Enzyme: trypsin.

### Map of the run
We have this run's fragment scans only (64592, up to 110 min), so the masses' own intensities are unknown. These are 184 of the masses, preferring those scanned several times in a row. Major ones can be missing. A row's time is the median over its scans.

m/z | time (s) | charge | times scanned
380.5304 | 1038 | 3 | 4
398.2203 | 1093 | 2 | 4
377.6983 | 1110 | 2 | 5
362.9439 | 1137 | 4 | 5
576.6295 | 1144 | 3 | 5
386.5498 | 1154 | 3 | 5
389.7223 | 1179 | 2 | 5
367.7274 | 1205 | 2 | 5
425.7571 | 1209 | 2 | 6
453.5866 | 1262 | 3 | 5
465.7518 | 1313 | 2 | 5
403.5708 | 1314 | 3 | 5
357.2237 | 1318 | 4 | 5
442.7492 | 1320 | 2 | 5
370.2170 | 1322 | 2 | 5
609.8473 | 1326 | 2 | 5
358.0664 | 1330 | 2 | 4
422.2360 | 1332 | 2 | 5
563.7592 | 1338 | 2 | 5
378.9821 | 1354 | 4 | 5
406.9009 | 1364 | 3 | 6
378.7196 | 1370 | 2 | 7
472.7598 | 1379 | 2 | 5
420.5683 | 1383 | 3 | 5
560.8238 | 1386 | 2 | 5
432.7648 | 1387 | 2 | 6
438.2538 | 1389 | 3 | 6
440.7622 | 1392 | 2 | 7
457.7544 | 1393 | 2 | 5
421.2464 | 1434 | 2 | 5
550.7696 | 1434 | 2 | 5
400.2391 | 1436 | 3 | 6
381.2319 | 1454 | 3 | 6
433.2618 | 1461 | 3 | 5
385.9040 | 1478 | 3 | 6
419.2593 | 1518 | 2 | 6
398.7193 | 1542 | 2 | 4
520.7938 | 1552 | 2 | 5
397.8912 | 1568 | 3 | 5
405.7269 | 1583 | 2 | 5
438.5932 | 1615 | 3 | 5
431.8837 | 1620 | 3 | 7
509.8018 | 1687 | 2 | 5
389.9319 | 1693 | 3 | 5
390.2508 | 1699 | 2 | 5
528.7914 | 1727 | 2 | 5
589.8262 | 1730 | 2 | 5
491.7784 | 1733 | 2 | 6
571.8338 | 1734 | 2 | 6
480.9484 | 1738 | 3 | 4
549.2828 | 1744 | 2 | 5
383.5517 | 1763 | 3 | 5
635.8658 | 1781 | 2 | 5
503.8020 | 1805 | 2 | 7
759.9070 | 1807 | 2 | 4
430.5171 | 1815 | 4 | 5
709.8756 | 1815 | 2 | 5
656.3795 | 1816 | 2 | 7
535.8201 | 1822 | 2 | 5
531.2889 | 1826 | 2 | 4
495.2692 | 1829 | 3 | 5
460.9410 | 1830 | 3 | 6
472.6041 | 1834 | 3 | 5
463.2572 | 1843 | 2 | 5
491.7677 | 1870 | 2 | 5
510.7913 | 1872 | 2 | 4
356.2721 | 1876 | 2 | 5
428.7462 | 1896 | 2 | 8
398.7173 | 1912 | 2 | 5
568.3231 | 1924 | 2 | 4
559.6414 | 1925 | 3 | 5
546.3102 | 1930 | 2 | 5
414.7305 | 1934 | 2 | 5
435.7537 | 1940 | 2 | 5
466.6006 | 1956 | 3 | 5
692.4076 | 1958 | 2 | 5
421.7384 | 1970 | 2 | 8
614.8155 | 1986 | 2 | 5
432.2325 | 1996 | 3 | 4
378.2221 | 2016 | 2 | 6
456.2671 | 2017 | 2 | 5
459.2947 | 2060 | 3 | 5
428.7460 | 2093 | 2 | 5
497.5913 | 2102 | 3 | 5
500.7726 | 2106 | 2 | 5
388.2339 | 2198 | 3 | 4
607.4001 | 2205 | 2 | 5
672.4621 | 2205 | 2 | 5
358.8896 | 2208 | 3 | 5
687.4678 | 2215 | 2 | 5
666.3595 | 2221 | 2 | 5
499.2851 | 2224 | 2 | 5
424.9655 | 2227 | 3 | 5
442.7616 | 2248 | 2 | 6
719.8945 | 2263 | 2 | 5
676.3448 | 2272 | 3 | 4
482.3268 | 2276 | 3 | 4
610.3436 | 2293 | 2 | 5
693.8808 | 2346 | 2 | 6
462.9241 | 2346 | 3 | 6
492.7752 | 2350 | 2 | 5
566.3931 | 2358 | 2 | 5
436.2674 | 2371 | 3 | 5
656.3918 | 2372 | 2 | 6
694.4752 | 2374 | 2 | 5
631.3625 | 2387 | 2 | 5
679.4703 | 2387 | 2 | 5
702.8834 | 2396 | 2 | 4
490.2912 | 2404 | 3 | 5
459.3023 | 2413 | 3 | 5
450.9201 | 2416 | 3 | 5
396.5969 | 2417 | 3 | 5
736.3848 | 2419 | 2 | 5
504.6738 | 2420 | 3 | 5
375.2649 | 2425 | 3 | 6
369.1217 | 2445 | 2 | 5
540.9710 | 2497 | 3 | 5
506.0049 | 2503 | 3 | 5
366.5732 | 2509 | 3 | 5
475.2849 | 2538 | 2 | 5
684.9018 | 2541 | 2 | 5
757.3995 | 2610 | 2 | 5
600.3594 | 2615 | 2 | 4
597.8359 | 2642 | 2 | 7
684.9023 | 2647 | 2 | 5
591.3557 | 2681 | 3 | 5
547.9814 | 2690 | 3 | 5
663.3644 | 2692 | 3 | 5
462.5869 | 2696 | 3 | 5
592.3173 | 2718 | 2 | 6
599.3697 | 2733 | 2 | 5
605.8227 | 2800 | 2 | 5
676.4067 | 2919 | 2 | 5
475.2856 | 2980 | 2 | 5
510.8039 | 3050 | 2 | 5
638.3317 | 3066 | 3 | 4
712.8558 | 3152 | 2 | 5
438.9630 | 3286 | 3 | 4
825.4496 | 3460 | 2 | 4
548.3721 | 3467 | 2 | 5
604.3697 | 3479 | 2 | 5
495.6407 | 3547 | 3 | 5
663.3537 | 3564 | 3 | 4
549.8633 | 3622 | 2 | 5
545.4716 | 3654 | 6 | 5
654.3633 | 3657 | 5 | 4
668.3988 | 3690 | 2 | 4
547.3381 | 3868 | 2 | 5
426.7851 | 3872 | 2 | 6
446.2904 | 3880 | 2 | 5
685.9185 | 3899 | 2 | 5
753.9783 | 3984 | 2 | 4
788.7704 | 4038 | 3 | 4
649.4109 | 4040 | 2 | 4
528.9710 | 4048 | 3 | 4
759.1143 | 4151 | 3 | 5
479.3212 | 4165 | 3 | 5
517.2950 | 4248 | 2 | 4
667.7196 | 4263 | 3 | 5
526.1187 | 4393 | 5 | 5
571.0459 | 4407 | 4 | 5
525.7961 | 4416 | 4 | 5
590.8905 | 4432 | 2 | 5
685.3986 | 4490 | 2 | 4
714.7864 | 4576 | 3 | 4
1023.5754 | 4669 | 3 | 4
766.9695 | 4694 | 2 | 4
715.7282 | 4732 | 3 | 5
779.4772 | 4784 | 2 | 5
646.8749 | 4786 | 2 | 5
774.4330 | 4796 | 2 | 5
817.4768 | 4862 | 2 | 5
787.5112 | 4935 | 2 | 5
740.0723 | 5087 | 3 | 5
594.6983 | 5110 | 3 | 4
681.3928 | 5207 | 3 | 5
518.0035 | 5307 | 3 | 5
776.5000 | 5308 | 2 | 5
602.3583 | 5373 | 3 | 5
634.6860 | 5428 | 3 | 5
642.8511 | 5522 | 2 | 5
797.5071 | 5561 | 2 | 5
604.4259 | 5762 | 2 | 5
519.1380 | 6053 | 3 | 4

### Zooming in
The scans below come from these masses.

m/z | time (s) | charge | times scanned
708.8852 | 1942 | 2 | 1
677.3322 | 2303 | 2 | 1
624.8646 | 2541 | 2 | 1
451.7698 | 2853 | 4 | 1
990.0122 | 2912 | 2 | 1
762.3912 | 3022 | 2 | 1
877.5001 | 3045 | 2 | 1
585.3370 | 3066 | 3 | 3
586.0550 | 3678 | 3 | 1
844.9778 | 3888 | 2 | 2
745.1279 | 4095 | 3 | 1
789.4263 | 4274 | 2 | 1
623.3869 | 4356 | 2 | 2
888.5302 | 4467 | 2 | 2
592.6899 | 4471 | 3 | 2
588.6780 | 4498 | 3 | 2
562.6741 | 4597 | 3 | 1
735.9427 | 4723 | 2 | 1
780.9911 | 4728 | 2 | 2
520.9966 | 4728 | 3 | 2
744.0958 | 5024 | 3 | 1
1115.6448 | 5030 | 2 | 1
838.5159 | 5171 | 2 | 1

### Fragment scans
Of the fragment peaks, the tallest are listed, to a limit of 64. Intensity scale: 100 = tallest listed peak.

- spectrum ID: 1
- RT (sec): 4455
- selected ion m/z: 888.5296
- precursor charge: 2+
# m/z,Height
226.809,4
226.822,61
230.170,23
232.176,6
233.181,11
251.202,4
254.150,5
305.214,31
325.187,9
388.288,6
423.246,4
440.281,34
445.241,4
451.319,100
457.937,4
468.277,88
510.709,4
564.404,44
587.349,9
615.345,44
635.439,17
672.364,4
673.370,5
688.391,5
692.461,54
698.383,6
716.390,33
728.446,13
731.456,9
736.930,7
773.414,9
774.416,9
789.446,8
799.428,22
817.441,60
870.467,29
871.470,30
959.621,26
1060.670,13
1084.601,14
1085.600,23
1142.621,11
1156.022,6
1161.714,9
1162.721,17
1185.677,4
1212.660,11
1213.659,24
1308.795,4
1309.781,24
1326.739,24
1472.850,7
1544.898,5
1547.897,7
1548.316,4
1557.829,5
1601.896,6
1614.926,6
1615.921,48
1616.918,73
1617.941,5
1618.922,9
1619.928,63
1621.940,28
Best match: [TMTpro]-YFTTAPVGAIK[TMTpro]
Estimated probability: 99%
Other candidates: nothing close
Fragment matches: {"254.150": "internal PVG", "305.214": "intact tag", "325.187": "internal APVG", "440.281": "a1", "451.319": "y1", "468.277": "b1", "564.404": "y2", "587.349": "a2", "615.345": "b2", "635.439": "y3", "688.391": "a3", "692.461": "y4", "698.383": "b3-18", "716.390": "b3", "789.446": "a4", "799.428": "b4-18", "817.441": "b4", "870.467": "b5-18", "871.470": "b5-18 M+1", "959.621": "y7", "1060.670": "y8", "1084.601": "b7", "1161.714": "y9", "1212.660": "b9"}

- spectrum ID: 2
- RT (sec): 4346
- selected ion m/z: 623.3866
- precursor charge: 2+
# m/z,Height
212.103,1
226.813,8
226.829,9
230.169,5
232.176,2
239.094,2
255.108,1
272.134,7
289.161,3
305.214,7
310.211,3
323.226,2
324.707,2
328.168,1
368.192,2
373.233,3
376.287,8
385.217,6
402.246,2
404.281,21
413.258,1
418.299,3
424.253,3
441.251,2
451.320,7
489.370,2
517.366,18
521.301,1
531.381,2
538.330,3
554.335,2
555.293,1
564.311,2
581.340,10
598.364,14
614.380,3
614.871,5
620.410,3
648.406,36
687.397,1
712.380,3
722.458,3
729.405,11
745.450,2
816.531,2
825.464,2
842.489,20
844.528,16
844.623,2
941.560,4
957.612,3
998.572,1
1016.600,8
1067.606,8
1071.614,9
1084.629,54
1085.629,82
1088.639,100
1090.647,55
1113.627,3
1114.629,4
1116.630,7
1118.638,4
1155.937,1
Best match: [TMTpro]-VIMPVLNR
Estimated probability: 99%
Other candidates: nothing close
Fragment matches: {"272.134": "y2-17", "289.161": "y2", "305.214": "intact tag", "310.211": "internal PVL", "328.168": "internal MPV", "376.287": "a1", "385.217": "y3-17", "402.246": "y3", "404.281": "b1", "424.253": "internal PVLN", "441.251": "internal IMPV", "489.370": "a2", "517.366": "b2", "581.340": "y5-17", "598.364": "y5", "614.380": "parent-18(2+)", "614.871": "parent-17(2+)", "620.410": "a3", "648.406": "b3", "712.380": "y6-17", "729.405": "y6", "745.450": "b4", "816.531": "a5", "825.464": "y7-17", "842.489": "y7", "844.528": "b5", "957.612": "b6"}

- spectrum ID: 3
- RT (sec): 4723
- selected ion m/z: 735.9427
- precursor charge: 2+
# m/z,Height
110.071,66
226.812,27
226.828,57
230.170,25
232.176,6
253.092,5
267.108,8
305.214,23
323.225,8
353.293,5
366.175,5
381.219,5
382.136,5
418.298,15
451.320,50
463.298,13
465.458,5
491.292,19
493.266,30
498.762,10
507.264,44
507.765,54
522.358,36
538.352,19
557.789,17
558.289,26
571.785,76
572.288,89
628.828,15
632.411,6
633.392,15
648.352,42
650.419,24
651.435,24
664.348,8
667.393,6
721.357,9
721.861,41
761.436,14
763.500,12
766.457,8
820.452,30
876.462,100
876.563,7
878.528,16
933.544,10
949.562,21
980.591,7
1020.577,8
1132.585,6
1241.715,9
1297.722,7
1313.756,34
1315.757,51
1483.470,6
Best match: [TMTpro]-WTLDLSK[TMTpro]
Estimated probability: 90%
Other candidates: nothing close
Fragment matches: {"305.214": "intact tag", "451.320": "y1", "463.298": "a1", "491.292": "b1", "538.352": "y2", "651.435": "y3", "766.457": "y4", "820.452": "b4", "933.544": "b5", "980.591": "y6", "1020.577": "b6"}
Likely interfering peptide: [TMTpro]-IDDIDHEIADLQAK[TMTpro], charge 3, m/z 735.41; its peaks: y2 522.358, b3 648.352, y3 650.419, b4 761.436, y4 763.500, b5 876.462, y5 878.528, y6 949.562

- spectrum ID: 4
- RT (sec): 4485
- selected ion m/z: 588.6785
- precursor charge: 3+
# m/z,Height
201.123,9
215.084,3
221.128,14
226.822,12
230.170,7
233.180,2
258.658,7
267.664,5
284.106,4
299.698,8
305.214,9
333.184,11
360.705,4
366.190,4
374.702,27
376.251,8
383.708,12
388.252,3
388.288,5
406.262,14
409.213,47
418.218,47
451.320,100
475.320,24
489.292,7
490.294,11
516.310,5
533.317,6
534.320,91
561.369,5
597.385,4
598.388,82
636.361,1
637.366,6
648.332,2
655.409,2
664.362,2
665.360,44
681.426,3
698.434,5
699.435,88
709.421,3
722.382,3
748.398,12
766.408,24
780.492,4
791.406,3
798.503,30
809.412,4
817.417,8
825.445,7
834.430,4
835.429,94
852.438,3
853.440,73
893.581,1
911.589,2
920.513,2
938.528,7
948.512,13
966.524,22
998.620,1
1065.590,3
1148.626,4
Best match: [TMTpro]-TQMTSIVTFK[TMTpro]
Estimated probability: 99%
Other candidates: nothing close
Fragment matches: {"201.123": "internal SI", "299.698": "y2(2+)", "305.214": "intact tag", "406.262": "b1", "451.320": "y1", "516.310": "b2-18", "534.320": "b2", "598.388": "y2", "637.366": "a3", "648.332": "b3-17", "665.360": "b3", "681.426": "y3-18", "699.435": "y3", "748.398": "b4-18", "766.408": "b4", "780.492": "y4-18", "798.503": "y4", "825.445": "a5", "835.429": "b5-18", "853.440": "b5", "893.581": "y5-18", "911.589": "y5", "938.528": "a6", "948.512": "b6-18", "966.524": "b6", "998.620": "y6", "1065.590": "b7", "1148.626": "b8-18"}

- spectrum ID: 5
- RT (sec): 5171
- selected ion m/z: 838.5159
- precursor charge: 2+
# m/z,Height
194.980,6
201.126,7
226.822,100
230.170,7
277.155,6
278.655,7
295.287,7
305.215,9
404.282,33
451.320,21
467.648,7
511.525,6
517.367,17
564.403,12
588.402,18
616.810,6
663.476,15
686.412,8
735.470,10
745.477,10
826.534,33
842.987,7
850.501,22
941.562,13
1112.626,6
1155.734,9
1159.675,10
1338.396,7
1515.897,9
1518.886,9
Best match: [TMTpro]-VLAFN[Deamidated]YVLK[TMTpro]
Estimated probability: 99%
Other candidates: nothing close
Fragment matches: {"305.215": "intact tag", "404.282": "b1", "451.320": "y1", "517.367": "b2", "564.403": "y2", "588.402": "b3", "663.476": "y3", "735.470": "b4", "826.534": "y4", "850.501": "b5", "941.562": "y5", "1112.626": "b7", "1159.675": "y7"}

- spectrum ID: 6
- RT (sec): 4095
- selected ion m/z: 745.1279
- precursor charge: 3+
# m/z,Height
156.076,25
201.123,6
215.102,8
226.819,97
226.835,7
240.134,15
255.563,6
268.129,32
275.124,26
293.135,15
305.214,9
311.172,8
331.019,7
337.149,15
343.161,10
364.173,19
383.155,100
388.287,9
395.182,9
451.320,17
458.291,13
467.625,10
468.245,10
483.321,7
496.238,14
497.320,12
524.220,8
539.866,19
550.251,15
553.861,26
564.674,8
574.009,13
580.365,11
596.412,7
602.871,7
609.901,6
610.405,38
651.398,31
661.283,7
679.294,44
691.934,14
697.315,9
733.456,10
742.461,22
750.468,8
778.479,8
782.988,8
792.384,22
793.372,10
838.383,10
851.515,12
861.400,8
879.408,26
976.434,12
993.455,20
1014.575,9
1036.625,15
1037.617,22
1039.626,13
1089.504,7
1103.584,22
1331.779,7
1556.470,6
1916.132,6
Best match: [TMTpro]-K[TMTpro]QQLLYTVAEK[TMTpro]
Estimated probability: 99%
Other candidates: nothing close
Fragment matches: {"305.214": "intact tag", "451.320": "y1", "497.320": "b3(2+)", "553.861": "b4(2+)", "580.365": "y2", "610.405": "b5(2+)", "651.398": "y3", "691.934": "b6(2+)", "742.461": "b7(2+)", "750.468": "y4", "782.988": "b8-18(2+)", "851.515": "y5", "1014.575": "y6"}

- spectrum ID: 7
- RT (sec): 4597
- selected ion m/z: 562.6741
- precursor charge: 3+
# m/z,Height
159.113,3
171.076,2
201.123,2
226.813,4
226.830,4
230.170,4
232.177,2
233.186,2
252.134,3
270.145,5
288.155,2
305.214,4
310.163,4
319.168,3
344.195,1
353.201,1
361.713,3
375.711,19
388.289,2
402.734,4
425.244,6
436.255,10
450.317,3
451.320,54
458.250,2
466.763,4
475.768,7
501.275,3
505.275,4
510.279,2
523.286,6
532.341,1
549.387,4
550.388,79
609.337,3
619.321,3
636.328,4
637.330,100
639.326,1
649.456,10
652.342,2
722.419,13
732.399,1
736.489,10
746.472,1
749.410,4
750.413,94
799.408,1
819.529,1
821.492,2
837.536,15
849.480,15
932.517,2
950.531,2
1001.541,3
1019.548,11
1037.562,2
Best match: [TMTpro]-MSNLVTSVVK[TMTpro]
Estimated probability: 99%
Other candidates: nothing close
Fragment matches: {"201.123": "internal VT", "270.145": "internal VTS-18", "288.155": "internal VTS", "305.214": "intact tag", "436.255": "b1", "451.320": "y1", "505.275": "b2-18", "523.286": "b2", "550.388": "y2", "609.337": "a3", "619.321": "b3-18", "637.330": "b3", "649.456": "y3", "722.419": "a4", "732.399": "b4-18", "736.489": "y4", "750.413": "b4", "819.529": "y5-18", "821.492": "a5", "837.536": "y5", "849.480": "b5", "932.517": "b6-18", "950.531": "b6", "1019.548": "b7-18", "1037.562": "b7"}

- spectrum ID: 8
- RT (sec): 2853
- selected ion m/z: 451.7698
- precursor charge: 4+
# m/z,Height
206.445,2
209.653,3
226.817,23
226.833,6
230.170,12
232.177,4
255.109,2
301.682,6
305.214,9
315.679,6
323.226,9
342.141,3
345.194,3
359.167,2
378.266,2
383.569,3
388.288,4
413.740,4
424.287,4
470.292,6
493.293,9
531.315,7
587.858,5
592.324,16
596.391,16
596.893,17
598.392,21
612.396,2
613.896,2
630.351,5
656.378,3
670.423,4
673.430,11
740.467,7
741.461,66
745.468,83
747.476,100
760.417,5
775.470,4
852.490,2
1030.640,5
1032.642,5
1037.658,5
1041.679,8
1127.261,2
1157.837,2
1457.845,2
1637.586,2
Best match: no reliable match

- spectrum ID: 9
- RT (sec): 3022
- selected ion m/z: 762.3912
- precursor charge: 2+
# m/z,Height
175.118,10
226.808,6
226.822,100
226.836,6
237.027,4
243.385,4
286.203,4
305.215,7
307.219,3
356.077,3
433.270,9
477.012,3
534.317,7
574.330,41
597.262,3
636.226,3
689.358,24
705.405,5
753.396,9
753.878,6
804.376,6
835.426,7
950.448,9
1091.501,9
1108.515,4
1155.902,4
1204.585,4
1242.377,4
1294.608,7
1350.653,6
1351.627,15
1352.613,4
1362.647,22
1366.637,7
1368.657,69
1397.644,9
Best match: [TMTpro]-QTWDDASQIR
Estimated probability: 99%
Other candidates: nothing close
Fragment matches: {"175.118": "y1", "305.215": "intact tag", "433.270": "b1", "534.317": "b2", "574.330": "y5", "689.358": "y6", "753.396": "parent-18(2+)", "753.878": "parent-17(2+)", "804.376": "y7", "835.426": "b4", "950.448": "b5", "1091.501": "y9", "1108.515": "b7"}

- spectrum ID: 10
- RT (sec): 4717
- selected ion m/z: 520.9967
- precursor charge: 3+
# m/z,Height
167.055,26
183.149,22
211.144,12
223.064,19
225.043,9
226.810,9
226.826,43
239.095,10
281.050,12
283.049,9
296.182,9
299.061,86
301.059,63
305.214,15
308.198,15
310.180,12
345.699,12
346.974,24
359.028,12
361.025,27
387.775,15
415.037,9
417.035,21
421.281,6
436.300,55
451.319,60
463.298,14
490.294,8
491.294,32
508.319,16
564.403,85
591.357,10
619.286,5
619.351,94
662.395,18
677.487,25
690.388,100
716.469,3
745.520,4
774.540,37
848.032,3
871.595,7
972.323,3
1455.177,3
Best match: [TMTpro]-WQAPPILK[TMTpro]
Estimated probability: 99%
Other candidates: nothing close
Fragment matches: {"183.149": "internal PI-28", "211.144": "internal PI", "305.214": "intact tag", "308.198": "internal PPI", "387.775": "y4(2+)", "421.281": "internal PPIL", "436.300": "y5(2+)", "451.319": "y1", "463.298": "a1", "491.294": "b1", "564.403": "y2", "591.357": "a2", "619.351": "b2", "662.395": "a3", "677.487": "y3", "690.388": "b3", "774.540": "y4", "871.595": "y5"}

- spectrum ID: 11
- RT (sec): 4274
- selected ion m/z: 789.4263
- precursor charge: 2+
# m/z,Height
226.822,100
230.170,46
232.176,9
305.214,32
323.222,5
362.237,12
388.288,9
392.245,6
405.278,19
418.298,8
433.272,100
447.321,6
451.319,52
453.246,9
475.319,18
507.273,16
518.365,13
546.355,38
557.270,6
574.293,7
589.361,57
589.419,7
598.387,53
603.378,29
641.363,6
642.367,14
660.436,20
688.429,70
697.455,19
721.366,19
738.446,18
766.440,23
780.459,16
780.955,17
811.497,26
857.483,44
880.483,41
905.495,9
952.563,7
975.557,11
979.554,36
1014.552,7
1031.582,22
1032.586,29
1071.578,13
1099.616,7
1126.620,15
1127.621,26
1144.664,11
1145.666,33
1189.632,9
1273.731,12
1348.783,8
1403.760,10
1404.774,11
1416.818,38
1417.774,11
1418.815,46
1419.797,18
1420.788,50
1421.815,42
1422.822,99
Best match: [TMTpro]-SDVDALVNAVDR
Estimated probability: 90%
Other candidates: nothing close
Fragment matches: {"305.214": "intact tag", "392.245": "b1", "507.273": "b2", "557.270": "y5-17", "574.293": "y5", "721.366": "b4", "857.483": "y8", "905.495": "b6", "1071.578": "y10", "1189.632": "b9"}
Likely interfering peptide: [TMTpro]-QLGYNVFK[TMTpro], charge 2, m/z 788.97; its peaks: y1 451.319, b2 546.355, y2 598.387, b3 603.378, y3 697.455, b4 766.440, y4 811.497, b5 880.483, b6 979.554, y6 1031.582, b7 1126.620, y7 1144.664

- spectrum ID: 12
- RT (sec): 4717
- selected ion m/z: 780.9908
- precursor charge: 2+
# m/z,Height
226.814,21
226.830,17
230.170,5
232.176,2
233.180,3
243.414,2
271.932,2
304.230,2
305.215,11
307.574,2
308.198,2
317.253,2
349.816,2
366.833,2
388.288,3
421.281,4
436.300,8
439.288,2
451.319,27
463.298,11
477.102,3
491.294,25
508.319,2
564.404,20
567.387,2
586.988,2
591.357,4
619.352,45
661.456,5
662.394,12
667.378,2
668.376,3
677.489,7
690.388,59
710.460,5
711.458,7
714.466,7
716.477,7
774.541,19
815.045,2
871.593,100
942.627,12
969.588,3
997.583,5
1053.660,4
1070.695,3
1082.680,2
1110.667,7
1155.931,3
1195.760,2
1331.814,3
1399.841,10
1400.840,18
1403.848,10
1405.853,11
Same neutral mass as scan 10, in a different charge state and at about the same time. Shared peaks include scan 10's b2, b3, y1, y2, y3, y4, y5 and y5(2+).
Best match: [TMTpro]-WQAPPILK[TMTpro]
Estimated probability: 99%
Other candidates: nothing close
Fragment matches: {"305.215": "intact tag", "308.198": "internal PPI", "421.281": "internal PPIL", "436.300": "y5(2+)", "451.319": "y1", "463.298": "a1", "491.294": "b1", "564.404": "y2", "591.357": "a2", "619.352": "b2", "662.394": "a3", "677.489": "y3", "690.388": "b3", "774.541": "y4", "871.593": "y5", "942.627": "y6", "969.588": "a6", "997.583": "b6", "1053.660": "y7-17", "1070.695": "y7", "1110.667": "b7"}

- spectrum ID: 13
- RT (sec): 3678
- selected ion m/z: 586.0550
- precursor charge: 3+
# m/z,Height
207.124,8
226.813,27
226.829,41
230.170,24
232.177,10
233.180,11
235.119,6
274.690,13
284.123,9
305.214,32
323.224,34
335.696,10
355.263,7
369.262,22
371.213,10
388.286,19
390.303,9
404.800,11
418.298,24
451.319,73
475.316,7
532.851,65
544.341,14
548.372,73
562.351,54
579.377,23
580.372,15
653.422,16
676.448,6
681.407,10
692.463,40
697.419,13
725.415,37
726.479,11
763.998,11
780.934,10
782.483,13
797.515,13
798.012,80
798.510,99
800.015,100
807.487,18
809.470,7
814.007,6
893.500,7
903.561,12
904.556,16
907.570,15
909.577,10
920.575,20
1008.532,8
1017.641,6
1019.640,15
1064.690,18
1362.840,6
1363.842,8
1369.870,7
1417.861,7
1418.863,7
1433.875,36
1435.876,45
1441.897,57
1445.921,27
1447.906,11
Best match: [TMTpro]-K[TMTpro]VLDLQK[TMTpro]
Estimated probability: 99%
Other candidates: nothing close
Fragment matches: {"305.214": "intact tag", "369.262": "b1(2+)", "451.319": "y1", "532.851": "b4(2+)", "562.351": "y2-17", "579.377": "y2", "653.422": "b6(2+)", "692.463": "y3", "807.487": "y4", "920.575": "y5", "1019.640": "y6", "1064.690": "b4"}

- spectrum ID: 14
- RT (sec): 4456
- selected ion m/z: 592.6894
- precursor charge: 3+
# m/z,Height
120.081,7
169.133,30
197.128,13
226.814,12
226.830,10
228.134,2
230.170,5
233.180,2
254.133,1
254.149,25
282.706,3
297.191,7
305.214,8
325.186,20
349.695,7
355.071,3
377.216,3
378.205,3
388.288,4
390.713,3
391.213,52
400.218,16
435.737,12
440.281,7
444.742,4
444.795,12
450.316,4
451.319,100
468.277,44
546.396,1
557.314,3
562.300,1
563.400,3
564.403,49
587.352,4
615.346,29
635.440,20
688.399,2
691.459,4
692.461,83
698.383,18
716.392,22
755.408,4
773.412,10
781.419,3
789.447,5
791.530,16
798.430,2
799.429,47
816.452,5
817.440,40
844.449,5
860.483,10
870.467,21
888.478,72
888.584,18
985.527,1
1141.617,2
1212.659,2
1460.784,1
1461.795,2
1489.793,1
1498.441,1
The same neutral mass as scan 1, at another charge and at about the same time. Recurring here: that scan's b2, b3, b4, b9, y1, y2, y3 and y4.
Best match: [TMTpro]-YFTTAPVGAIK[TMTpro]
Estimated probability: 99%
Other candidates: nothing close
Fragment matches: {"120.081": "imm(F)", "169.133": "internal PV-28", "197.128": "internal PV", "228.134": "internal VGA", "254.149": "internal PVG", "282.706": "y2(2+)", "305.214": "intact tag", "325.186": "internal APVG", "440.281": "a1", "444.795": "y6(2+)", "451.319": "y1", "468.277": "b1", "546.396": "y2-18", "564.403": "y2", "587.352": "a2", "615.346": "b2", "635.440": "y3", "688.399": "a3", "692.461": "y4", "698.383": "b3-18", "716.392": "b3", "789.447": "a4", "791.530": "y5", "799.429": "b4-18", "817.440": "b4", "860.483": "a5", "870.467": "b5-18", "888.478": "b5", "888.584": "y6", "985.527": "b6", "1141.617": "b8", "1212.659": "b9"}

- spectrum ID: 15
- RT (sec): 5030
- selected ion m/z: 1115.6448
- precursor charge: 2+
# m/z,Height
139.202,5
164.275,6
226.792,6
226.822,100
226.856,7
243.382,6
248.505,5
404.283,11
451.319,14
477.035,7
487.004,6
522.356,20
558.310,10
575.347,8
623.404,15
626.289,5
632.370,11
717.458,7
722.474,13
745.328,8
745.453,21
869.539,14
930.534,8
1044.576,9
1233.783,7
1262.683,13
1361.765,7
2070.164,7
Best match: [TMTpro]-VGNGIGQNAFVFVTAK[TMTpro]
Estimated probability: 99%
Other candidates: nothing close
Fragment matches: {"404.283": "b1", "451.319": "y1", "522.356": "y2", "575.347": "b3", "623.404": "y3", "632.370": "b4", "717.458": "a5", "722.474": "y4", "745.453": "b5", "869.539": "y5", "930.534": "b7", "1044.576": "b8", "1262.683": "b10"}

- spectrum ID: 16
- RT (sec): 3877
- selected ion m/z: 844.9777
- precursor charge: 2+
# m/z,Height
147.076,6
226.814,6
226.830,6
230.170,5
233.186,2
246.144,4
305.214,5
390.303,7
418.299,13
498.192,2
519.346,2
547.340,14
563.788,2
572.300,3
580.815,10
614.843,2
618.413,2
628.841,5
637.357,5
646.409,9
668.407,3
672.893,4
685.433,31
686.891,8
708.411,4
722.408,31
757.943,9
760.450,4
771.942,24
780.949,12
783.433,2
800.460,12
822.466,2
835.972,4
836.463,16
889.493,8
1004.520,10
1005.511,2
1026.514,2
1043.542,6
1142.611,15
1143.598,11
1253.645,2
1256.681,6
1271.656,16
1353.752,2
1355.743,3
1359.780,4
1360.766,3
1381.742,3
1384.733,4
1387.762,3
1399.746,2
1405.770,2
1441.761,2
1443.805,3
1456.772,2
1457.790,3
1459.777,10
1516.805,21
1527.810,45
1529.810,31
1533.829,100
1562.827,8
Best match: [TMTpro]-LEVNEDRIVAVQ
Estimated probability: 99%
Other candidates: nothing close
Fragment matches: {"147.076": "y1", "246.144": "y2", "305.214": "intact tag", "390.303": "a1", "418.299": "b1", "519.346": "a2", "547.340": "b2", "572.300": "b7-17(2+)", "580.815": "b7(2+)", "618.413": "a3", "628.841": "b8-17(2+)", "637.357": "b8(2+)", "646.409": "b3", "668.407": "y6-17", "685.433": "y6", "686.891": "b9(2+)", "722.408": "b10(2+)", "760.450": "b4", "771.942": "b11(2+)", "783.433": "y7-17", "800.460": "y7", "835.972": "parent-18(2+)", "836.463": "parent-17(2+)", "889.493": "b5", "1004.520": "b6", "1026.514": "y9-17", "1043.542": "y9", "1142.611": "y10", "1143.598": "b7-17", "1253.645": "y11-18", "1256.681": "b8-17", "1271.656": "y11", "1355.743": "b9-17", "1443.805": "b10"}

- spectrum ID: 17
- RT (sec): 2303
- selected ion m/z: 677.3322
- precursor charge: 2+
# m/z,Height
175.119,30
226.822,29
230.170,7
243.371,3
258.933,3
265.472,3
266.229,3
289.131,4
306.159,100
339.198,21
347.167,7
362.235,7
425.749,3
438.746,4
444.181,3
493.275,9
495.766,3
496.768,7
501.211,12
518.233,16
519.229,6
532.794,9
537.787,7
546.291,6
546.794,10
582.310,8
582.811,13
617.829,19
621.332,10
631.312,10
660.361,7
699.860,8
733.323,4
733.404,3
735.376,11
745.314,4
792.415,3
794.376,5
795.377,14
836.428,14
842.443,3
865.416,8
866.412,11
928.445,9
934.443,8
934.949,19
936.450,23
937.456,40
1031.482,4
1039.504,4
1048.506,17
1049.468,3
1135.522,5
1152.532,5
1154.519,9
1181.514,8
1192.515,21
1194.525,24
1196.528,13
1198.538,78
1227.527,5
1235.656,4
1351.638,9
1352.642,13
Best match: [TMTpro]-GMQNTPDMR
Estimated probability: 99%
Other candidates: nothing close
Fragment matches: {"175.119": "y1", "289.131": "y2-17", "306.159": "y2", "362.235": "b1", "493.275": "b2", "501.211": "y4-17", "518.233": "y4", "621.332": "b3", "733.323": "y6", "735.376": "b4", "836.428": "b5", "1031.482": "b7-17", "1048.506": "b7"}
Likely interfering peptide: [TMTpro]-RTDAQNTAAYIGNGDR, charge 3, m/z 676.34; its peaks: y3 347.167, y6 631.312, y7 794.376, y8 865.416, y9 936.450

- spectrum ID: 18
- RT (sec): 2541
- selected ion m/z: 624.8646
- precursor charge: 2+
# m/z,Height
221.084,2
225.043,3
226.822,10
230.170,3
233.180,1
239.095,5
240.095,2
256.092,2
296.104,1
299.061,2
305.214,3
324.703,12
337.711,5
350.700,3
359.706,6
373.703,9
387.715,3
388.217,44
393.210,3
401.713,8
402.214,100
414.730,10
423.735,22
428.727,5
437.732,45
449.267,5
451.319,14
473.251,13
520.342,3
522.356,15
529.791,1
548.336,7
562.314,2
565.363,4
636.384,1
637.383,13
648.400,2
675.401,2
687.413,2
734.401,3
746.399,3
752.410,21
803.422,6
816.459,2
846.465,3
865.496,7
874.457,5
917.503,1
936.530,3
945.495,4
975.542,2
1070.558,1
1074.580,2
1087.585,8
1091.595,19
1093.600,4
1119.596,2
Best match: [TMTpro]-QEITQAVR
Estimated probability: 90%
Other candidates: nothing close
Fragment matches: {"305.214": "intact tag", "562.314": "b2", "675.401": "b3", "687.413": "y6", "816.459": "y7", "975.542": "b6"}

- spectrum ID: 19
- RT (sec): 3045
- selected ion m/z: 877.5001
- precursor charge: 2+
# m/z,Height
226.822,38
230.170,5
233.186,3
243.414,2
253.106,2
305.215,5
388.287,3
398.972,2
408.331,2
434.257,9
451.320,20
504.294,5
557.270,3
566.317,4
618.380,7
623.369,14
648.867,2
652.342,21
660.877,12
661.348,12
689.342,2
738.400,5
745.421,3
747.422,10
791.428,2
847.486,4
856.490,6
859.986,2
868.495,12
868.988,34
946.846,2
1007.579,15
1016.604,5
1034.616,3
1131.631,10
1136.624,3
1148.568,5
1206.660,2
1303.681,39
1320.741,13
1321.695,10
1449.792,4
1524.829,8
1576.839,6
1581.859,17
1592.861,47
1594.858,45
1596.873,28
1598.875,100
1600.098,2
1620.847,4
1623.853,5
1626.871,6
Best match: [TMTpro]-EALELRDGDK[TMTpro]
Estimated probability: 99%
Other candidates: nothing close
Fragment matches: {"305.215": "intact tag", "434.257": "b1", "451.320": "y1", "504.294": "y6(2+)", "566.317": "b7(2+)", "618.380": "b3", "623.369": "y3", "652.342": "b9(2+)", "660.877": "y9(2+)", "738.400": "y4", "747.422": "b4", "868.495": "parent-18(2+)", "868.988": "parent-17(2+)", "1007.579": "y6", "1016.604": "b6", "1131.631": "b7", "1136.624": "y7", "1303.681": "b9", "1320.741": "y9"}

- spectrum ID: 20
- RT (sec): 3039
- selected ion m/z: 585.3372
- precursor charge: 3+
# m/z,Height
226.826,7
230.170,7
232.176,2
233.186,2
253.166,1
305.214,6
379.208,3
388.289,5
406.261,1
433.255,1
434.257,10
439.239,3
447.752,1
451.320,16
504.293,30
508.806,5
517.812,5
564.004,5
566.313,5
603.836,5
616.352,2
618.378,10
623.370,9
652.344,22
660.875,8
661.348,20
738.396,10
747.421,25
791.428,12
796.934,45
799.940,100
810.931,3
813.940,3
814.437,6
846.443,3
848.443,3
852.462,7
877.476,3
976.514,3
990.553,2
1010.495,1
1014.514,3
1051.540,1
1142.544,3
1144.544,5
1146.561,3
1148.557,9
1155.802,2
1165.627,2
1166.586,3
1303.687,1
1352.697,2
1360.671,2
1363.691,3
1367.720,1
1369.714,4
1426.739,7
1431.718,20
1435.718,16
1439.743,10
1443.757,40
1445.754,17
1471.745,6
Same neutral mass as scan 19, in a different charge state and at about the same time. Recurring here: scan 19's b4, b9, b9(2+), y1, y3, y4, y6(2+) and y9(2+).
Best match: [TMTpro]-EALELRDGDK[TMTpro]
Estimated probability: 99%
Other candidates: nothing close
Fragment matches: {"305.214": "intact tag", "406.261": "a1", "434.257": "b1", "439.239": "y5-17(2+)", "447.752": "y5(2+)", "451.320": "y1", "504.293": "y6(2+)", "508.806": "b6(2+)", "616.352": "y8-18(2+)", "618.378": "b3", "623.370": "y3", "652.344": "b9(2+)", "660.875": "y9(2+)", "738.396": "y4", "747.421": "b4", "877.476": "y5-17", "990.553": "y6-17", "1303.687": "b9"}

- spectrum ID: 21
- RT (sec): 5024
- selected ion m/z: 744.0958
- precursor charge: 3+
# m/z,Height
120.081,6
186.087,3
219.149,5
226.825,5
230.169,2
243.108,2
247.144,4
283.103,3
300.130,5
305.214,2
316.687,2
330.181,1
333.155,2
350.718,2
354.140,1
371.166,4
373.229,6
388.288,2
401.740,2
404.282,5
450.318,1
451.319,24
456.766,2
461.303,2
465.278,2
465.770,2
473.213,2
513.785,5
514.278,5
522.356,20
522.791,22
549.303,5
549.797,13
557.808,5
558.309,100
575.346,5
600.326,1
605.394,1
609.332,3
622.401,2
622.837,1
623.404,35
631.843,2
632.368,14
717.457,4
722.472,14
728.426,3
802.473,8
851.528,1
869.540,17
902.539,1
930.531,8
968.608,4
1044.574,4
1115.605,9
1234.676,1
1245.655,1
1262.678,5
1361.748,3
The same neutral mass as scan 15, in a different charge state and at about the same time. The peaks in common include scan 15's b7, b8, b10, y1, y2, y3, y4 and y5.
Best match: [TMTpro]-VGNGIGQNAFVFVTAK[TMTpro]
Estimated probability: 99%
Other candidates: nothing close
Fragment matches: {"120.081": "imm(F)", "186.087": "internal GQ", "219.149": "internal FV-28", "243.108": "internal QN", "247.144": "internal FV", "300.130": "internal GQN", "305.214": "intact tag", "333.155": "internal NAF", "371.166": "internal GQNA", "404.282": "b1", "451.319": "y1", "461.303": "b2", "522.356": "y2", "575.346": "b3", "605.394": "y3-18", "623.404": "y3", "632.368": "b4", "722.472": "y4", "728.426": "b5-17", "802.473": "b6", "851.528": "y5-18", "869.540": "y5", "902.539": "a7", "930.531": "b7", "968.608": "y6", "1044.574": "b8", "1115.605": "b9", "1245.655": "b10-17", "1262.678": "b10", "1361.748": "b11"}

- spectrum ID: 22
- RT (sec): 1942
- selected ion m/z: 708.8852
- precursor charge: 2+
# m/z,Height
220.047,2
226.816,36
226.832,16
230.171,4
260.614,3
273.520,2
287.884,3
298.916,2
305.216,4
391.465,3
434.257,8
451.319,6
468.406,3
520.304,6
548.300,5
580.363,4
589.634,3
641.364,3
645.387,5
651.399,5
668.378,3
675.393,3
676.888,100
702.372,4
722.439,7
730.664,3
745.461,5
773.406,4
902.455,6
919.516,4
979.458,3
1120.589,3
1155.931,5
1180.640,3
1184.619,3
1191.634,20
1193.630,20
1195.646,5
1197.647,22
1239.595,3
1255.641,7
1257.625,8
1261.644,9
Best match: [TMTpro]-ENM[Oxidation]AAEK[TMTpro]
Estimated probability: 90%
Other candidates: nothing close
Fragment matches: {"305.216": "intact tag", "434.257": "b1", "451.319": "y1", "520.304": "a2", "548.300": "b2", "580.363": "y2", "651.399": "y3", "676.888": "parent-64(2+)", "702.372": "b4-64", "722.439": "y4", "773.406": "b5-64", "902.455": "b6-64", "919.516": "y6-64"}

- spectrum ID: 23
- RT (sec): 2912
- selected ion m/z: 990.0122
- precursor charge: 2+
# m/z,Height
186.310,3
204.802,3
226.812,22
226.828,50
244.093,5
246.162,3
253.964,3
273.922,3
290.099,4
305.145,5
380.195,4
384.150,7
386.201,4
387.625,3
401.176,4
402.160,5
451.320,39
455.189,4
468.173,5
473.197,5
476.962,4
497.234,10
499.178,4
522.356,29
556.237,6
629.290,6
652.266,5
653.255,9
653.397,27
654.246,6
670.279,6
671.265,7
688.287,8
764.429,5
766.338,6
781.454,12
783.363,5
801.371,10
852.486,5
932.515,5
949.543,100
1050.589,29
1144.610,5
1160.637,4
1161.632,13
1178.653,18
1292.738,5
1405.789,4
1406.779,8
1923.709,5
Best match: TADQGTNIQTPAQMAK[TMTpro]
Estimated probability: 99%
Other candidates: nothing close
Fragment matches: {"244.093": "internal DQ", "386.201": "internal GTNI", "401.176": "internal QGTN", "402.160": "internal DQGT", "451.320": "y1", "455.189": "b5-18", "473.197": "b5", "522.356": "y2", "556.237": "b6-18", "653.397": "y3", "670.279": "b7-18", "671.265": "b7-17", "688.287": "b7", "764.429": "y4-17", "781.454": "y4", "783.363": "b8-18", "801.371": "b8", "852.486": "y5", "932.515": "y6-17", "949.543": "y6", "1050.589": "y7", "1160.637": "y8-18", "1161.632": "y8-17", "1178.653": "y8", "1405.789": "y10"}

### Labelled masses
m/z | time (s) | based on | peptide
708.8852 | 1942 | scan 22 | [TMTpro]-ENM[Oxidation]AAEK[TMTpro]
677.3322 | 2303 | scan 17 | [TMTpro]-GMQNTPDMR
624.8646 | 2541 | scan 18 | [TMTpro]-QEITQAVR
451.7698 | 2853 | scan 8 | unknown
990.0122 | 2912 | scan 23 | TADQGTNIQTPAQMAK[TMTpro]
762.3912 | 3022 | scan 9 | [TMTpro]-QTWDDASQIR
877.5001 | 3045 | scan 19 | [TMTpro]-EALELRDGDK[TMTpro]
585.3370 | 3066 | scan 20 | [TMTpro]-EALELRDGDK[TMTpro]
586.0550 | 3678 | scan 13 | [TMTpro]-K[TMTpro]VLDLQK[TMTpro]
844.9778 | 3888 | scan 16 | [TMTpro]-LEVNEDRIVAVQ
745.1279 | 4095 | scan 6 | [TMTpro]-K[TMTpro]QQLLYTVAEK[TMTpro]
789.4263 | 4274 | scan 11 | [TMTpro]-SDVDALVNAVDR
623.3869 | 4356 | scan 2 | [TMTpro]-VIMPVLNR
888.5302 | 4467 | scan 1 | [TMTpro]-YFTTAPVGAIK[TMTpro]
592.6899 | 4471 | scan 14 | [TMTpro]-YFTTAPVGAIK[TMTpro]
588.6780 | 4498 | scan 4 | [TMTpro]-TQMTSIVTFK[TMTpro]
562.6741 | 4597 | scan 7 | [TMTpro]-MSNLVTSVVK[TMTpro]
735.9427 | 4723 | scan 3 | [TMTpro]-WTLDLSK[TMTpro]
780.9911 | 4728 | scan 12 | [TMTpro]-WQAPPILK[TMTpro]
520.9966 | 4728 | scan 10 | [TMTpro]-WQAPPILK[TMTpro]
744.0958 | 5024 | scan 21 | [TMTpro]-VGNGIGQNAFVFVTAK[TMTpro]
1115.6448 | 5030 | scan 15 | [TMTpro]-VGNGIGQNAFVFVTAK[TMTpro]
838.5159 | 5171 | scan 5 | [TMTpro]-VLAFN[Deamidated]YVLK[TMTpro]